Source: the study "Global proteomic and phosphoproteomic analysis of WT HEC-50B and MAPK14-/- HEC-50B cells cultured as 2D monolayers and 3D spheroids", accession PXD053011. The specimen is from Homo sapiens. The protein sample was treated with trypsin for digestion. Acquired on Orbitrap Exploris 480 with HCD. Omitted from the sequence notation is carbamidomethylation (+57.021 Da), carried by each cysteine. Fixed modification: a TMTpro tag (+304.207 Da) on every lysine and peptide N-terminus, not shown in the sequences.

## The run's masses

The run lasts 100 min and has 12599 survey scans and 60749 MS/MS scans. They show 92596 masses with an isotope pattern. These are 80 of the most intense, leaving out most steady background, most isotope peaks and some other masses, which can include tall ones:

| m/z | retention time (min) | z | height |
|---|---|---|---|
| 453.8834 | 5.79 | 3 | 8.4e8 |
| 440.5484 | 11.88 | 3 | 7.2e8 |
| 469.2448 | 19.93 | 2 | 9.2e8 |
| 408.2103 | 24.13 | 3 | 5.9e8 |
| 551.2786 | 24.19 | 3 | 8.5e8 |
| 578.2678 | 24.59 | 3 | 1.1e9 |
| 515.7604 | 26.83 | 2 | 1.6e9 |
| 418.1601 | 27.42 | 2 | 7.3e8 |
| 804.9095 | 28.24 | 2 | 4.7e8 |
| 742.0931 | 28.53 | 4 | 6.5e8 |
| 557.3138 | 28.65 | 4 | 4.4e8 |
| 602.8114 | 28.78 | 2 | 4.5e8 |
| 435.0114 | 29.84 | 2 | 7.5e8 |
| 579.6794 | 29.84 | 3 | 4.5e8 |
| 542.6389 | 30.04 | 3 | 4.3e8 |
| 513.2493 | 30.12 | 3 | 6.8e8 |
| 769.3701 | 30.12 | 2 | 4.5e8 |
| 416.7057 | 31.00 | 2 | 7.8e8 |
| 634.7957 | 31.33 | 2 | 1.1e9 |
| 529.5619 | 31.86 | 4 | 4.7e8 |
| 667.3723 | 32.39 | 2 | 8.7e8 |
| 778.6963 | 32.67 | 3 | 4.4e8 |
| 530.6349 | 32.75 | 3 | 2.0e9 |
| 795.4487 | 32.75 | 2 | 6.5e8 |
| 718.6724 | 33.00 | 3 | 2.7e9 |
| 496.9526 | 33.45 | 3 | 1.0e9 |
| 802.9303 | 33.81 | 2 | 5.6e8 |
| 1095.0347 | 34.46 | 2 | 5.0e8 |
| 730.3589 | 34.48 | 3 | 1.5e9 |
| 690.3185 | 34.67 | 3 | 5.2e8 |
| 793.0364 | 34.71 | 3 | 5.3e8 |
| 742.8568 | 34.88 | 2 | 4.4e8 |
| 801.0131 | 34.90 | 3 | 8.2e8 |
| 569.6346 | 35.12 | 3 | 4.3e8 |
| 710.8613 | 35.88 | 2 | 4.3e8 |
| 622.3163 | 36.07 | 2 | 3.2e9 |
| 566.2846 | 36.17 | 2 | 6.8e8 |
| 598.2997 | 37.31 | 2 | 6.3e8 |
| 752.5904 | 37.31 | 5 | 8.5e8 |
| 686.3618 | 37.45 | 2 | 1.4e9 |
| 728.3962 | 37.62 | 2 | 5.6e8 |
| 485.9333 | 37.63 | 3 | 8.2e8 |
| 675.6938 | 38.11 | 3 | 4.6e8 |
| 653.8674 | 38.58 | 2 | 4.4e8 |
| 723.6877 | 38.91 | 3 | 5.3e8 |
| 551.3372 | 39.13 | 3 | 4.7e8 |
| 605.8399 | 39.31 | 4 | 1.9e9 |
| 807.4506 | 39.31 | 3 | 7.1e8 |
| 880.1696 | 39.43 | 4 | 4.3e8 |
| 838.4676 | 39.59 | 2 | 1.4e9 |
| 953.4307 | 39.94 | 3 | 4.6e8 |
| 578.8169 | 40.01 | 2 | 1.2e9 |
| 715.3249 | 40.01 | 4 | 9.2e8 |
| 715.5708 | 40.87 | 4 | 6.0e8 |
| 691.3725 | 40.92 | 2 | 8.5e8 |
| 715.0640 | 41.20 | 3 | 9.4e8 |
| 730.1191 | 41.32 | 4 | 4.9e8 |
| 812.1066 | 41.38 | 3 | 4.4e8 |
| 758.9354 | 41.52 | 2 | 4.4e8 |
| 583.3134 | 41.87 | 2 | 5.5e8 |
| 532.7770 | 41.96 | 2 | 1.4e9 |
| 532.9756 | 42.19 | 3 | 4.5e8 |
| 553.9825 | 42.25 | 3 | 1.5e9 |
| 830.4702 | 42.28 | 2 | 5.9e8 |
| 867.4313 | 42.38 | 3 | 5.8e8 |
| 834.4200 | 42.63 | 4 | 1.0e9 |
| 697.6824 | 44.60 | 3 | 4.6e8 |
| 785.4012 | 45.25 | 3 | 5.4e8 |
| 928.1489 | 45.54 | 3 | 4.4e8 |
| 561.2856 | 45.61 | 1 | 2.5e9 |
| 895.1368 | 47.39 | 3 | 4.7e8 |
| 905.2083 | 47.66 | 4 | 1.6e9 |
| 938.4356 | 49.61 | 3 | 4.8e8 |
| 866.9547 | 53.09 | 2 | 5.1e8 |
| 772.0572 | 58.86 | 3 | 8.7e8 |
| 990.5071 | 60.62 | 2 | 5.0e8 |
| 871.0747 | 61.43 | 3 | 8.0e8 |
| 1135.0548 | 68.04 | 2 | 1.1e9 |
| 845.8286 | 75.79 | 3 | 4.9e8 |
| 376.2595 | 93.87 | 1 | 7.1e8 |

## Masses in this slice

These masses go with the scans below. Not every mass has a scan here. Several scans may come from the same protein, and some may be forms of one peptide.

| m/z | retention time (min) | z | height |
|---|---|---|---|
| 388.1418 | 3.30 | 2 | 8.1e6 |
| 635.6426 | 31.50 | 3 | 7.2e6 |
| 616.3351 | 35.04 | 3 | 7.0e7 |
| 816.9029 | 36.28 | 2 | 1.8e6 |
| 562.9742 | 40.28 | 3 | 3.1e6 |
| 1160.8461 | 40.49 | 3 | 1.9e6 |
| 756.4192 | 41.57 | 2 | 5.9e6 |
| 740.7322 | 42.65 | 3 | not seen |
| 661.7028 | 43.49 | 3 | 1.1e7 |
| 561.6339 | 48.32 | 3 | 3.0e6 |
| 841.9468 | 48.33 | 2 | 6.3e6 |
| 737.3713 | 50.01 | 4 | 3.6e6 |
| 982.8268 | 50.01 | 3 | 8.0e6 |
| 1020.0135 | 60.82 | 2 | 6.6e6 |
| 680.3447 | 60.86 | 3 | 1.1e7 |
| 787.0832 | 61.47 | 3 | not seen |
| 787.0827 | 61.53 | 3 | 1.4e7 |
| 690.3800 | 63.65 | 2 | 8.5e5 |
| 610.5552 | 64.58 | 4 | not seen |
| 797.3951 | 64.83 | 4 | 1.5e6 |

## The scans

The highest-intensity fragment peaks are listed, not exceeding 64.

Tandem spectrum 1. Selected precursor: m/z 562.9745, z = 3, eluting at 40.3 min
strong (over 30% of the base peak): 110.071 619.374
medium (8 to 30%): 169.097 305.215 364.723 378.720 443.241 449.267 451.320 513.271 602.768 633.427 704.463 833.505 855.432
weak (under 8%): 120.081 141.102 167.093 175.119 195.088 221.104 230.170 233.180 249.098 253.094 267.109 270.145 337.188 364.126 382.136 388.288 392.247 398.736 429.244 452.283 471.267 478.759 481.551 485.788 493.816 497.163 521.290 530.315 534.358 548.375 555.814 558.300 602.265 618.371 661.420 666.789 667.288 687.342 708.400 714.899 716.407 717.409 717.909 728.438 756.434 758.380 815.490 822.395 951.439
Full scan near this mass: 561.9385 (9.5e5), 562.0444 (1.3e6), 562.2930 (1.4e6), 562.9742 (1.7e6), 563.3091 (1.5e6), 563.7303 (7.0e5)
ID: SGIGHEAS(+79.97)LK - almost certain
Assigned peaks:
ion	m/z
imm H	110.071
internal-GH-CO	167.093
internal-GH	195.088
internal-HE-H2O	249.098
internal-HE	267.109
intact tag	305.215
b_5^2	378.720
b_1	392.247
b_6^2	443.241
b_2	449.267
y_1	451.320
b_7^2	478.759
y_6-H3PO4^2	485.788
b_8-H3PO4^2	513.271
precursor-H3PO4^3	530.315
a_3	534.358
b_4	619.374
y_3-H3PO4	633.427
y_4-H3PO4	704.463
a_5	728.438
b_5	756.434
y_5-H3PO4	833.505

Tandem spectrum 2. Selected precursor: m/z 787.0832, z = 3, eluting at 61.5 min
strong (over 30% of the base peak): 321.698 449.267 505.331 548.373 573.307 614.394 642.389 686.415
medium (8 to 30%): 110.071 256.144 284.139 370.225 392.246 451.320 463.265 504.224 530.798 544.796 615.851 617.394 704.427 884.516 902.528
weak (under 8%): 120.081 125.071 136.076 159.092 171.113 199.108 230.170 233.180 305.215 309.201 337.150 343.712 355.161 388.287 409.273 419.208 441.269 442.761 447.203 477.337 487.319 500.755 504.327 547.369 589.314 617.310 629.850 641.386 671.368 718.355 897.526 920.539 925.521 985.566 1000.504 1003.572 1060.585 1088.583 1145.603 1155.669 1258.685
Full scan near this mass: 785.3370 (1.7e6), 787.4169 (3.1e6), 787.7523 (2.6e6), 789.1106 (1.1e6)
ID: SLHPWYGITPTSS(+79.97)PK - almost certain
Assigned peaks:
ion	m/z
imm H	110.071
imm Y	136.076
imm W	159.092
internal-GI	171.113
internal-TP	199.108
internal-PW-CO	256.144
internal-PW	284.139
intact tag	305.215
y_3-H3PO4^2	309.201
b_3^2	321.698
b_4^2	370.225
b_1	392.246
internal-PWY	447.203
y_1	451.320
b_5^2	463.265
a_2	477.337
b_2-H2O	487.319
y_6^2	500.755
internal-PWYG	504.224
b_2	505.331
b_6^2	544.796
y_2	548.373
b_7^2	573.307
a_3	614.394
internal-PWYGI	617.310
y_3-H3PO4	617.394
b_8^2	629.850
b_3	642.389
b_9-H2O^2	671.368
y_4-H3PO4	704.427
internal-PWYGIT	718.355
a_5	897.526
y_6-H3PO4	902.528
b_5	925.521
y_6	1000.504
y_7-H3PO4	1003.572
a_6	1060.585
b_6	1088.583
b_7	1145.603
b_8	1258.685

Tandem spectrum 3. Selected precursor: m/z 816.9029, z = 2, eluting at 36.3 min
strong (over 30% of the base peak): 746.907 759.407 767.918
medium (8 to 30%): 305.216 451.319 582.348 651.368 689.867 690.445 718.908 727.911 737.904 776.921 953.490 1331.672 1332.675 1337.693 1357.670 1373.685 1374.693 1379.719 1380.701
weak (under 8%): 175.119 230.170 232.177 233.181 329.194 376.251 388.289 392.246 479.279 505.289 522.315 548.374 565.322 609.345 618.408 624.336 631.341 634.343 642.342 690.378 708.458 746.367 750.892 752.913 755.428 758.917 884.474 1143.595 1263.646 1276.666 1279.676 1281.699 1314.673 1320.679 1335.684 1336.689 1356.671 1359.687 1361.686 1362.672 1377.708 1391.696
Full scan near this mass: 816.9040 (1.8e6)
ID: SSYLES(+79.97)PRGPR - highly likely
Assigned peaks:
ion	m/z
y_1	175.119
intact tag	305.216
y_3	329.194
b_1	392.246
b_2	479.279
y_5-NH3	565.322
y_5	582.348
b_3-H2O	624.336
b_3	642.342
y_6-H3PO4	651.368
b_4	755.428
precursor-H3PO4^2	767.918
b_5	884.474
b_6-H3PO4	953.490
y_10-H3PO4	1143.595

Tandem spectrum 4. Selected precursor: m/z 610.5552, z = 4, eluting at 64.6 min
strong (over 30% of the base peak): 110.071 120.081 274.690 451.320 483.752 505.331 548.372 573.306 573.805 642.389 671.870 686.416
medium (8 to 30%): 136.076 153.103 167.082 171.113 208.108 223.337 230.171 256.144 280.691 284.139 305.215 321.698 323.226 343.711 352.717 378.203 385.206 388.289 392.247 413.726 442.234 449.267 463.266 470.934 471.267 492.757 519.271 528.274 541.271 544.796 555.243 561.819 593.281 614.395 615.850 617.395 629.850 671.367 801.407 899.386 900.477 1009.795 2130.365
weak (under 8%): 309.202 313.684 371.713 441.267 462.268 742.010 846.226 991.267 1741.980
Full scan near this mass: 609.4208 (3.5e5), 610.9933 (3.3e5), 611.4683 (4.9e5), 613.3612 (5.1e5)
Compared with scan 2, this peptide measures about 79.96 Da heavier. Recurring here: that scan's b_3, b_3^2, b_5^2, b_6^2, b_7^2, b_8^2, y_1 and y_2.
ID: SLHPWYGIT(+79.97)PTSS(+79.97)PK - highly likely
Assigned peaks:
ion	m/z
imm H	110.071
imm Y	136.076
internal-GI	171.113
internal-PW-CO	256.144
y_2^2	274.690
internal-PW	284.139
intact tag	305.215
y_3-H3PO4^2	309.202
b_3^2	321.698
y_4-H3PO4^2	352.717
b_1	392.247
y_1	451.320
b_5^2	463.266
b_2	505.331
b_6^2	544.796
y_2	548.372
b_7^2	573.306
b_7^2+i	573.805
a_3	614.395
y_3-H3PO4	617.395
b_8^2	629.850
b_3	642.389
b_9-H3PO4^2	671.367
b_9-H3PO4^2+i	671.870

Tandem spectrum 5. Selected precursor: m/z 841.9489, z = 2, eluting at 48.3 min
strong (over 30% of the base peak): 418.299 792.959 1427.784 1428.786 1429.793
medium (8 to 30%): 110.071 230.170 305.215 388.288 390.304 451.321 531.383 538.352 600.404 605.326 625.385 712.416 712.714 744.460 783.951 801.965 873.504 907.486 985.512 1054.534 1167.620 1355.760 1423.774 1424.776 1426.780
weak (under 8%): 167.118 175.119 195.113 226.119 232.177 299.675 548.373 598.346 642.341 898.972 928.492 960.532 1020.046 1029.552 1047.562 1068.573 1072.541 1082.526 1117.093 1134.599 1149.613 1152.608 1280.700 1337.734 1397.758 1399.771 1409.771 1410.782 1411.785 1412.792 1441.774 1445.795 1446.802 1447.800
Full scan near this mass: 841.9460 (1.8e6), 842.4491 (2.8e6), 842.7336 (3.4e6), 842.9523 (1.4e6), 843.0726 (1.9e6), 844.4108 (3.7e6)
ID: LLS(+79.97)GSESSSK - almost certain
Assigned peaks:
ion	m/z
intact tag	305.215
a_1	390.304
b_1	418.299
y_1	451.321
b_2	531.383
y_2	538.352
b_3-H3PO4	600.404
y_3	625.385
y_4	712.416
b_5-H3PO4	744.460
precursor-H3PO4^2	792.959
b_6-H3PO4	873.504
y_6	928.492
b_7-H3PO4	960.532
y_7	985.512
b_8-H3PO4	1047.562
y_8-H3PO4	1054.534
b_9-H3PO4	1134.599
y_9-H3PO4	1167.620

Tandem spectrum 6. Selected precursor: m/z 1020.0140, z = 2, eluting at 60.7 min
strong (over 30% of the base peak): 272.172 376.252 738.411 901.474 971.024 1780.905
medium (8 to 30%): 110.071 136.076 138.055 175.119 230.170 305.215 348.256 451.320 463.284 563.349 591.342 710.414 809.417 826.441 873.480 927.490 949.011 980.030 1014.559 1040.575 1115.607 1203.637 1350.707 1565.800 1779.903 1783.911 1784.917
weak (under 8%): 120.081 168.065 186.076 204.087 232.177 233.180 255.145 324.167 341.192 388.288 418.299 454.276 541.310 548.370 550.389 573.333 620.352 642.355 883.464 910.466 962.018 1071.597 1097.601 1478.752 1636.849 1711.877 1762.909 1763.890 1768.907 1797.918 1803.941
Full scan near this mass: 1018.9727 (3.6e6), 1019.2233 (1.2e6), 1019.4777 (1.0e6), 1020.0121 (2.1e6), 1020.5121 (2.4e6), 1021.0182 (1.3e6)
ID: ASQFYITPSTSLS(+79.97)PR - almost certain
Assigned peaks:
ion	m/z
imm F	120.081
imm Y	136.076
y_1	175.119
y_2-NH3	255.145
y_2	272.172
intact tag	305.215
y_3-H3PO4	341.192
a_1	348.256
b_1	376.252
y_4-H3PO4	454.276
b_2	463.284
y_5-H3PO4	541.310
a_3	563.349
b_3-H2O	573.333
b_3	591.342
y_6-H3PO4	642.355
a_4	710.414
b_4	738.411
y_8-H3PO4	826.441
a_5	873.480
b_5-H2O	883.464
b_5	901.474
y_9-H3PO4	927.490
precursor-H3PO4^2	971.024
b_6	1014.559
y_10-H3PO4	1040.575
b_7-H2O	1097.601
b_7	1115.607
y_11-H3PO4	1203.637
y_12-H3PO4	1350.707
y_13-H3PO4	1478.752
y_14-H3PO4	1565.800

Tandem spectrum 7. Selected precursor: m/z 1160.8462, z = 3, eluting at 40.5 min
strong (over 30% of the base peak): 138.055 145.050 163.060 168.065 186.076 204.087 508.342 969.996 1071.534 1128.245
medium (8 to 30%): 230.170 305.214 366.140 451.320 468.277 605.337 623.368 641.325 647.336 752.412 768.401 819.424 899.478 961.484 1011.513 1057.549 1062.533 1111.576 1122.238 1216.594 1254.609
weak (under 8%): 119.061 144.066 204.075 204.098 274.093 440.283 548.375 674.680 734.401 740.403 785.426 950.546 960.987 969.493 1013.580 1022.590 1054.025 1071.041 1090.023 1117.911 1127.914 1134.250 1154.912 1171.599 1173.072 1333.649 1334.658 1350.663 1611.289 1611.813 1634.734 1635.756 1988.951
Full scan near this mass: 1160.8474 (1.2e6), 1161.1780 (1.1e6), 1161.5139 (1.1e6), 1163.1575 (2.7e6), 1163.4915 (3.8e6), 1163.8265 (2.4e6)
ID: YHYN(+1540.53)GTFEDGK via the M+1 peak - highly likely
Assigned peaks:
ion	m/z
HexNAc fragment	138.055
HexNAc fragment	144.066
HexNAc-2H2O	168.065
HexNAc-H2O	186.076
HexNAc	204.087
intact tag	305.214
HexHexNAc	366.140
a_1	440.283
y_1	451.320
b_1	468.277
y_2	508.342
b_2	605.337
y_3	623.368
y_4-H2O	734.401
a_3	740.403
y_4	752.412
b_3	768.401
y_5	899.478
Y0^2	969.996
y_7	1057.549
Y1^2	1071.534
y_8	1171.599
Y2^2	1173.072
y_9	1334.658

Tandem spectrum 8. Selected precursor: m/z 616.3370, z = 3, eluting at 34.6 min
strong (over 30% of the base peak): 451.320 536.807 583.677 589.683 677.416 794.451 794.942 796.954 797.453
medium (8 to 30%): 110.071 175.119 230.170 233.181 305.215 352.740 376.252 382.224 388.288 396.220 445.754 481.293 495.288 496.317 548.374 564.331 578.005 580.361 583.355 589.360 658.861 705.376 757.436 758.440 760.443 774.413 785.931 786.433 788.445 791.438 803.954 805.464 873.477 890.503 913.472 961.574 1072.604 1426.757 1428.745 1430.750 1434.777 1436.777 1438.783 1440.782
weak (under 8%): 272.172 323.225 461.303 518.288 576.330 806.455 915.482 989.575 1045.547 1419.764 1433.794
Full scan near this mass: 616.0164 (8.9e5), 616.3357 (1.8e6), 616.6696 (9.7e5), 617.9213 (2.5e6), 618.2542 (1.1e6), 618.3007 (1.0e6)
ID: SRNEVVT(+79.97)PEK - almost certain
Assigned peaks:
ion	m/z
intact tag	305.215
b_4^2	396.220
b_5^2	445.754
y_1	451.320
b_6^2	495.288
b_7-H3PO4^2	536.807
y_2	580.361
precursor-H3PO4^3	583.677
y_3	677.416
b_4-NH3	774.413
b_4	791.438
b_5-NH3	873.477
b_5	890.503
a_6	961.574
b_6	989.575
b_7-H3PO4	1072.604

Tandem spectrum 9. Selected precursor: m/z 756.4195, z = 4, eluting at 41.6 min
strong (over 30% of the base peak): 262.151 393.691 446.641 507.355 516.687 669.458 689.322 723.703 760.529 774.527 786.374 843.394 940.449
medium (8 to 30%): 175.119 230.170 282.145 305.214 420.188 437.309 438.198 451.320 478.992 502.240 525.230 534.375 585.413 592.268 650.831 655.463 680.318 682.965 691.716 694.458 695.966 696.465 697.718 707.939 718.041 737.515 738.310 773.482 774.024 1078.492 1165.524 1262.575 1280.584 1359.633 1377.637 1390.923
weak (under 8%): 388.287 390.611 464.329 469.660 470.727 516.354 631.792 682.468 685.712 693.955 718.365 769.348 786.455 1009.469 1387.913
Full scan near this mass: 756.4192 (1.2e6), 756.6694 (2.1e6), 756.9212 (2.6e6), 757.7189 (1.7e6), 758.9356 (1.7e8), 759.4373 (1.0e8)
ID: KKPAPLPPSSS(+79.97)PGPPSQDSR - highly likely or KKPAPLPPSS(+79.97)SPGPPSQDSR - less likely or KKPAPLPPS(+79.97)SSPGPPSQDSR - less likely
Localization is not certain.
Assigned peaks (best match):
ion	m/z
y_1	175.119
y_2	262.151
internal-PPS	282.145
intact tag	305.214
b_2^3	390.611
y_7^2	393.691
b_4^3	446.641
y_9^2	470.727
b_5^3	478.992
b_6^3	516.687
internal-PPSQD	525.230
b_2^2	585.413
y_5	592.268
b_4^2	669.458
y_6	689.322
b_1	737.515
y_14^2	738.310
y_7-NH3	769.348
b_6^2	774.527
y_7	786.374
y_8	843.394
y_9	940.449
y_10-H3PO4	1009.469
y_13-H3PO4	1280.584
y_14-H3PO4	1377.637

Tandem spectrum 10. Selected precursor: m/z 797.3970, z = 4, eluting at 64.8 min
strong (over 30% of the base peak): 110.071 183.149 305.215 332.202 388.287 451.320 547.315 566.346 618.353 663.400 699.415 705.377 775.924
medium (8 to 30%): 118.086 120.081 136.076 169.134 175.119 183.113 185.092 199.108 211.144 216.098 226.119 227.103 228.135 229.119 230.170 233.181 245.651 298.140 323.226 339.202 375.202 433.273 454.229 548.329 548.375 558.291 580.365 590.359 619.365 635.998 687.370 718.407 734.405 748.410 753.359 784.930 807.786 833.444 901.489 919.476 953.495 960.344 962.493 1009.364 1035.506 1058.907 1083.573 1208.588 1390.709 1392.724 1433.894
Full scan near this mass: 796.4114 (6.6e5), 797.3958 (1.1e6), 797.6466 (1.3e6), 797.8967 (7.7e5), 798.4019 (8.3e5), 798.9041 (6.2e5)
ID: QGGASQSDKT(+79.97)PEELFHPLGADSQV - more likely than not or QGGASQSDKTPEELFHPLGADS(+79.97)QV - less likely
Localization is not certain.
Assigned peaks (best match):
ion	m/z
imm H	110.071
y_1	118.086
imm F	120.081
internal-GAS	216.098
y_2-H2O	228.135
y_2-NH3	229.119
intact tag	305.215
internal-PLGA	339.202
b_1	433.273
internal-PLGAD	454.229
b_3	547.315
a_4	590.359
b_4	618.353
b_5-H2O	687.370
b_9^2	734.405
internal-PEELFH	753.359
b_10-H3PO4^2	775.924
b_6	833.444
b_13-H3PO4^2	953.495
b_8	1035.506
b_15-H3PO4^2	1083.573

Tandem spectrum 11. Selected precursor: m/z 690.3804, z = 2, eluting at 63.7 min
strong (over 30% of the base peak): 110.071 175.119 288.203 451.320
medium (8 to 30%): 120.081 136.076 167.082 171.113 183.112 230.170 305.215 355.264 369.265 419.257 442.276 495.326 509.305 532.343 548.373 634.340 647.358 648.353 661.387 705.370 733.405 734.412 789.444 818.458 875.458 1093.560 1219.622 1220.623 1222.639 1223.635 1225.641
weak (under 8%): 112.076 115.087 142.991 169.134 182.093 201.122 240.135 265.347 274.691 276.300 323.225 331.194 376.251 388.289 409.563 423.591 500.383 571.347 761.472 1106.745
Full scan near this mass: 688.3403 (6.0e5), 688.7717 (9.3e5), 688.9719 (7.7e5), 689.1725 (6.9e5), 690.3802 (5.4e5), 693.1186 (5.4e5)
ID: AEIDMLDIR - more likely than not
Assigned peaks:
ion	m/z
y_1	175.119
y_2	288.203
intact tag	305.215
b_1	376.251
y_5	647.358
b_4	733.405
y_7	875.458

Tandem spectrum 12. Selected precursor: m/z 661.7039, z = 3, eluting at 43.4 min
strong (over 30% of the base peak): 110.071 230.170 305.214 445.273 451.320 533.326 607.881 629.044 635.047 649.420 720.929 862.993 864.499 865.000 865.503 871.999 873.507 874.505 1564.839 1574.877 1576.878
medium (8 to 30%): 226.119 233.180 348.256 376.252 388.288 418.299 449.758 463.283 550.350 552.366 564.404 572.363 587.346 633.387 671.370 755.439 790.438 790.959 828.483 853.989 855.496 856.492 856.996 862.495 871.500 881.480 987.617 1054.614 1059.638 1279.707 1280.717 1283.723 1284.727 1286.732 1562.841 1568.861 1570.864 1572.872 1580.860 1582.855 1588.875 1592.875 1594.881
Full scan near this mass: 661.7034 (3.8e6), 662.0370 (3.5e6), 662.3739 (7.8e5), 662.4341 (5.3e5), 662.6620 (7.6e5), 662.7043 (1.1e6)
ID: AS(+79.97)PEARPQIPTK - almost certain
Assigned peaks:
ion	m/z
intact tag	305.214
a_1	348.256
b_1	376.252
b_2-H3PO4	445.273
b_6-H3PO4^2	449.758
y_1	451.320
y_2	552.366
y_7^2	572.363
y_8^2	607.881
precursor-H3PO4^3	629.044
y_3	649.420
b_4-H3PO4	671.370
y_10^2	720.929
y_11-H3PO4^2	755.439
y_6	987.617

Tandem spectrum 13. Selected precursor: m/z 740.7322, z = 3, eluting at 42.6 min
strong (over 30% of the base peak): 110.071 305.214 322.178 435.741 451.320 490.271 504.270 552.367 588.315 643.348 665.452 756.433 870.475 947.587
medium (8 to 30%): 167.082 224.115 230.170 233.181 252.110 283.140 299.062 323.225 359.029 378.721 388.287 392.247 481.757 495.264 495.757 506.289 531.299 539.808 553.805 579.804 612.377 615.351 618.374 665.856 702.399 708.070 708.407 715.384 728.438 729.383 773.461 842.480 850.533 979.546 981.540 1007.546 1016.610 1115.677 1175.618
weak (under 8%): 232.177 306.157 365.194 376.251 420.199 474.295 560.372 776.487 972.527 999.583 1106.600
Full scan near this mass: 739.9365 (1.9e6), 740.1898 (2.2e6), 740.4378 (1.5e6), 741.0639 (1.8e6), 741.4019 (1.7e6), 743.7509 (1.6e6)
ID: SNHLNHVS(+79.97)PGQLTK - almost certain
Assigned peaks:
ion	m/z
imm H	110.071
internal-NH-CO	224.115
internal-NH	252.110
internal-PGQ	283.140
intact tag	305.214
b_3^2	322.178
internal-NHL	365.194
b_4^2	378.721
b_1	392.247
b_5^2	435.741
y_1	451.320
y_6^2	474.295
b_6-H2O^2	495.264
b_6-NH3^2	495.757
b_6^2	504.270
b_2	506.289
y_2	552.367
b_7^2	553.805
b_8-H3PO4^2	588.315
a_3	615.351
b_3	643.348
y_3	665.452
precursor-H3PO4^3	708.070
precursor-H3PO4^3+i	708.407
a_4	728.438
b_11-H3PO4^2	729.383
b_4	756.433
y_4-NH3	776.487
a_5	842.480
y_5	850.533
b_5	870.475
y_6	947.587
y_7-H3PO4	1016.610
b_7	1106.600
y_8-H3PO4	1115.677
b_8-H3PO4	1175.618

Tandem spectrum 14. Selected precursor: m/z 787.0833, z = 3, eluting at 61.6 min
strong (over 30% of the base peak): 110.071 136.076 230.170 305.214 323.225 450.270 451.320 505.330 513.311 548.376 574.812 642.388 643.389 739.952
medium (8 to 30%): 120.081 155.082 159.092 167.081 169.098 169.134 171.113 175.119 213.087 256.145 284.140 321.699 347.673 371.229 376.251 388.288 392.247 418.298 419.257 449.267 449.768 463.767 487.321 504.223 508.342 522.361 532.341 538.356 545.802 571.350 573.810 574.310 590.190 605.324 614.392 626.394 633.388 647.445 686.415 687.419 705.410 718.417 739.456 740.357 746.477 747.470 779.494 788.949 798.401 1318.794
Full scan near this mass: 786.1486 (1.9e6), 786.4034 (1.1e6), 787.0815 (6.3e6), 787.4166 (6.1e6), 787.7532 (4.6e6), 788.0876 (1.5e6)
ID: SLHPWYGITPTSS(+79.97)PK - less likely or SLHPWYGIT(+79.97)PTSSPK - less likely or SLHPWY(+79.97)GITPTSSPK - less likely or SLHPWYGITPTS(+79.97)SPK - less likely
Localization is not certain.
Assigned peaks (best match):
ion	m/z
imm H	110.071
imm Y	136.076
imm W	159.092
intact tag	305.214
b_3^2	321.699
b_1	392.247
y_1	451.320
b_2-H2O	487.321
internal-PWYG	504.223
b_2	505.330
y_2	548.376
a_3	614.392
b_3	642.388
b_4	739.456

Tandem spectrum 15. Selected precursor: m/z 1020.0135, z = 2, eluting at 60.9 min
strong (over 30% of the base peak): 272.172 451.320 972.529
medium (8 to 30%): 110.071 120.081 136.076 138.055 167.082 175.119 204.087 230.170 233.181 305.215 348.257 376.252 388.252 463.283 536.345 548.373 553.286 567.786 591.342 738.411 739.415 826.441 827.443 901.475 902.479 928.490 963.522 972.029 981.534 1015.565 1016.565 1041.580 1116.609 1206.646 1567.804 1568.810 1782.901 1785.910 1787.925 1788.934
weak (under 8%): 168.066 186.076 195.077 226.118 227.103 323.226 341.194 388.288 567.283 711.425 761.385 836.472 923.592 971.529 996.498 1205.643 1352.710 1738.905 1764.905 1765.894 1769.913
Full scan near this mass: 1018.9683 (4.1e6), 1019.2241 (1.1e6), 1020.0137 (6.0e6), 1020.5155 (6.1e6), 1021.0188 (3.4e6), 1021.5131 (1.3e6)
The same precursor as scan 6 and at about the same time. The peaks in common include scan 6's b_1, b_2, b_3, b_4, b_5, y_1 and y_2.
ID: ASQFYITPSTSLS(+79.97)PR - highly likely
Assigned peaks:
ion	m/z
imm F	120.081
imm Y	136.076
y_1	175.119
y_2	272.172
intact tag	305.215
y_3-H3PO4	341.194
a_1	348.257
b_1	376.252
b_2	463.283
b_3	591.342
b_4	738.411
y_8-H3PO4	826.441
b_5	901.475

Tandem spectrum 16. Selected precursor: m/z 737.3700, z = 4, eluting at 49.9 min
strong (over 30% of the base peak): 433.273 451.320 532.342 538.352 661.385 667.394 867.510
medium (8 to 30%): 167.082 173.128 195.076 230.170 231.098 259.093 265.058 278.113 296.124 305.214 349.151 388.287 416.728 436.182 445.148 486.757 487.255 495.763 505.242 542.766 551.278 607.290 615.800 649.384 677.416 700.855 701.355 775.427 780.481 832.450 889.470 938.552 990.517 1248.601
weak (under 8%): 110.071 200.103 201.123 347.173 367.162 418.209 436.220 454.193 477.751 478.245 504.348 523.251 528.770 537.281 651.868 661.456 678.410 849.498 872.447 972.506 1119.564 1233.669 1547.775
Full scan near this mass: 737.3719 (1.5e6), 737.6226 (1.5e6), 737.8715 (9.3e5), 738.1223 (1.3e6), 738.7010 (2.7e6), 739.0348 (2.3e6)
ID: QVENGGTEEVAQPS(+79.97)PTASLESK - highly likely
Assigned peaks:
ion	m/z
internal-SL-CO	173.128
internal-AQ	200.103
internal-SL	201.123
internal-TE	231.098
internal-EE	259.093
internal-PS(+79.97)	265.058
intact tag	305.214
b_1	433.273
y_1	451.320
a_2	504.348
b_2	532.342
y_2	538.352
y_3-H2O	649.384
y_10-H3PO4^2	651.868
b_3	661.385
y_3	667.394
y_10^2	700.855
y_10^2+i	701.355
b_4	775.427
y_4	780.481
b_5	832.450
y_5-H2O	849.498
y_5	867.510
b_6-NH3	872.447
b_6	889.470
y_6	938.552
b_7-H2O	972.506
b_7	990.517
b_8	1119.564
b_9	1248.601

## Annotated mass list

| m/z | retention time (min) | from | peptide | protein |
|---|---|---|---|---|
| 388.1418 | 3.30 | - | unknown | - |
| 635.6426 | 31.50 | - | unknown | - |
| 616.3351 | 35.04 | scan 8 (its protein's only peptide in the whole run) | SRNEVVT(+79.97)PEK | BARD1 (rests on one peptide) |
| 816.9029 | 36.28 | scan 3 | SSYLES(+79.97)PRGPR | YLPM1 |
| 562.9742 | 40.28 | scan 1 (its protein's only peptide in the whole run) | SGIGHEAS(+79.97)LK | GPATCH11 (rests on one peptide) |
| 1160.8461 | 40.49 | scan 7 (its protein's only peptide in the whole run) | YHYN(+1540.53)GTFEDGK via the M+1 peak | FKBP10 (rests on one peptide) |
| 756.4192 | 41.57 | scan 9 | KKPAPLPPSSS(+79.97)PGPPSQDSR (site uncertain) | MICALL1 |
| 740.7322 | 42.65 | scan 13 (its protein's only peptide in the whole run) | SNHLNHVS(+79.97)PGQLTK | CCNYL1 (rests on one peptide) |
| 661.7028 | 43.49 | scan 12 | AS(+79.97)PEARPQIPTK | MICALL1 |
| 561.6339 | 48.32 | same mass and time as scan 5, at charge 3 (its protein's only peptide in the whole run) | LLS(+79.97)GSESSSK | FAM133B (rests on one peptide) |
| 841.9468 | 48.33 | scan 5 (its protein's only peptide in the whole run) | LLS(+79.97)GSESSSK | FAM133B (rests on one peptide) |
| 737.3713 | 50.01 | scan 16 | QVENGGTEEVAQPS(+79.97)PTASLESK | MICALL1 |
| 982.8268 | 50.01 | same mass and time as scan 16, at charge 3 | QVENGGTEEVAQPS(+79.97)PTASLESK | MICALL1 |
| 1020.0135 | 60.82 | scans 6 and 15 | ASQFYITPSTSLS(+79.97)PR | YLPM1 |
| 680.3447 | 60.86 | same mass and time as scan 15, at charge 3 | ASQFYITPSTSLS(+79.97)PR | YLPM1 |
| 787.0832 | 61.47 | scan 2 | SLHPWYGITPTSS(+79.97)PK | MICALL1 |
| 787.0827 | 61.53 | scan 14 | SLHPWYGITPTSS(+79.97)PK (site uncertain) | MICALL1 |
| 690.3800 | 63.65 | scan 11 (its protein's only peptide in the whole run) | AEIDMLDIR (uncertain) | ANXA4, if the peptide is right (rests on one peptide) |
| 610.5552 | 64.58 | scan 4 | SLHPWYGIT(+79.97)PTSS(+79.97)PK | MICALL1 |
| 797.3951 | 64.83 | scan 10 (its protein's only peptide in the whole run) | QGGASQSDKT(+79.97)PEELFHPLGADSQV (site uncertain) | SLC2A1 (rests on one peptide) |

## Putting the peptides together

- Scans 2, 4, 9, 12, 14 and 16: 4 peptides of MICAL-like protein 1 (MICALL1, Q8N3F8). These scans cover residues 272-283, 381-422 and 459-473 of its 863 residues.
- Scans 3, 6 and 15: 2 peptides of YLP motif-containing protein 1 (YLPM1, P49750). These scans cover residues 751-761 and 817-831 of its 2146 residues.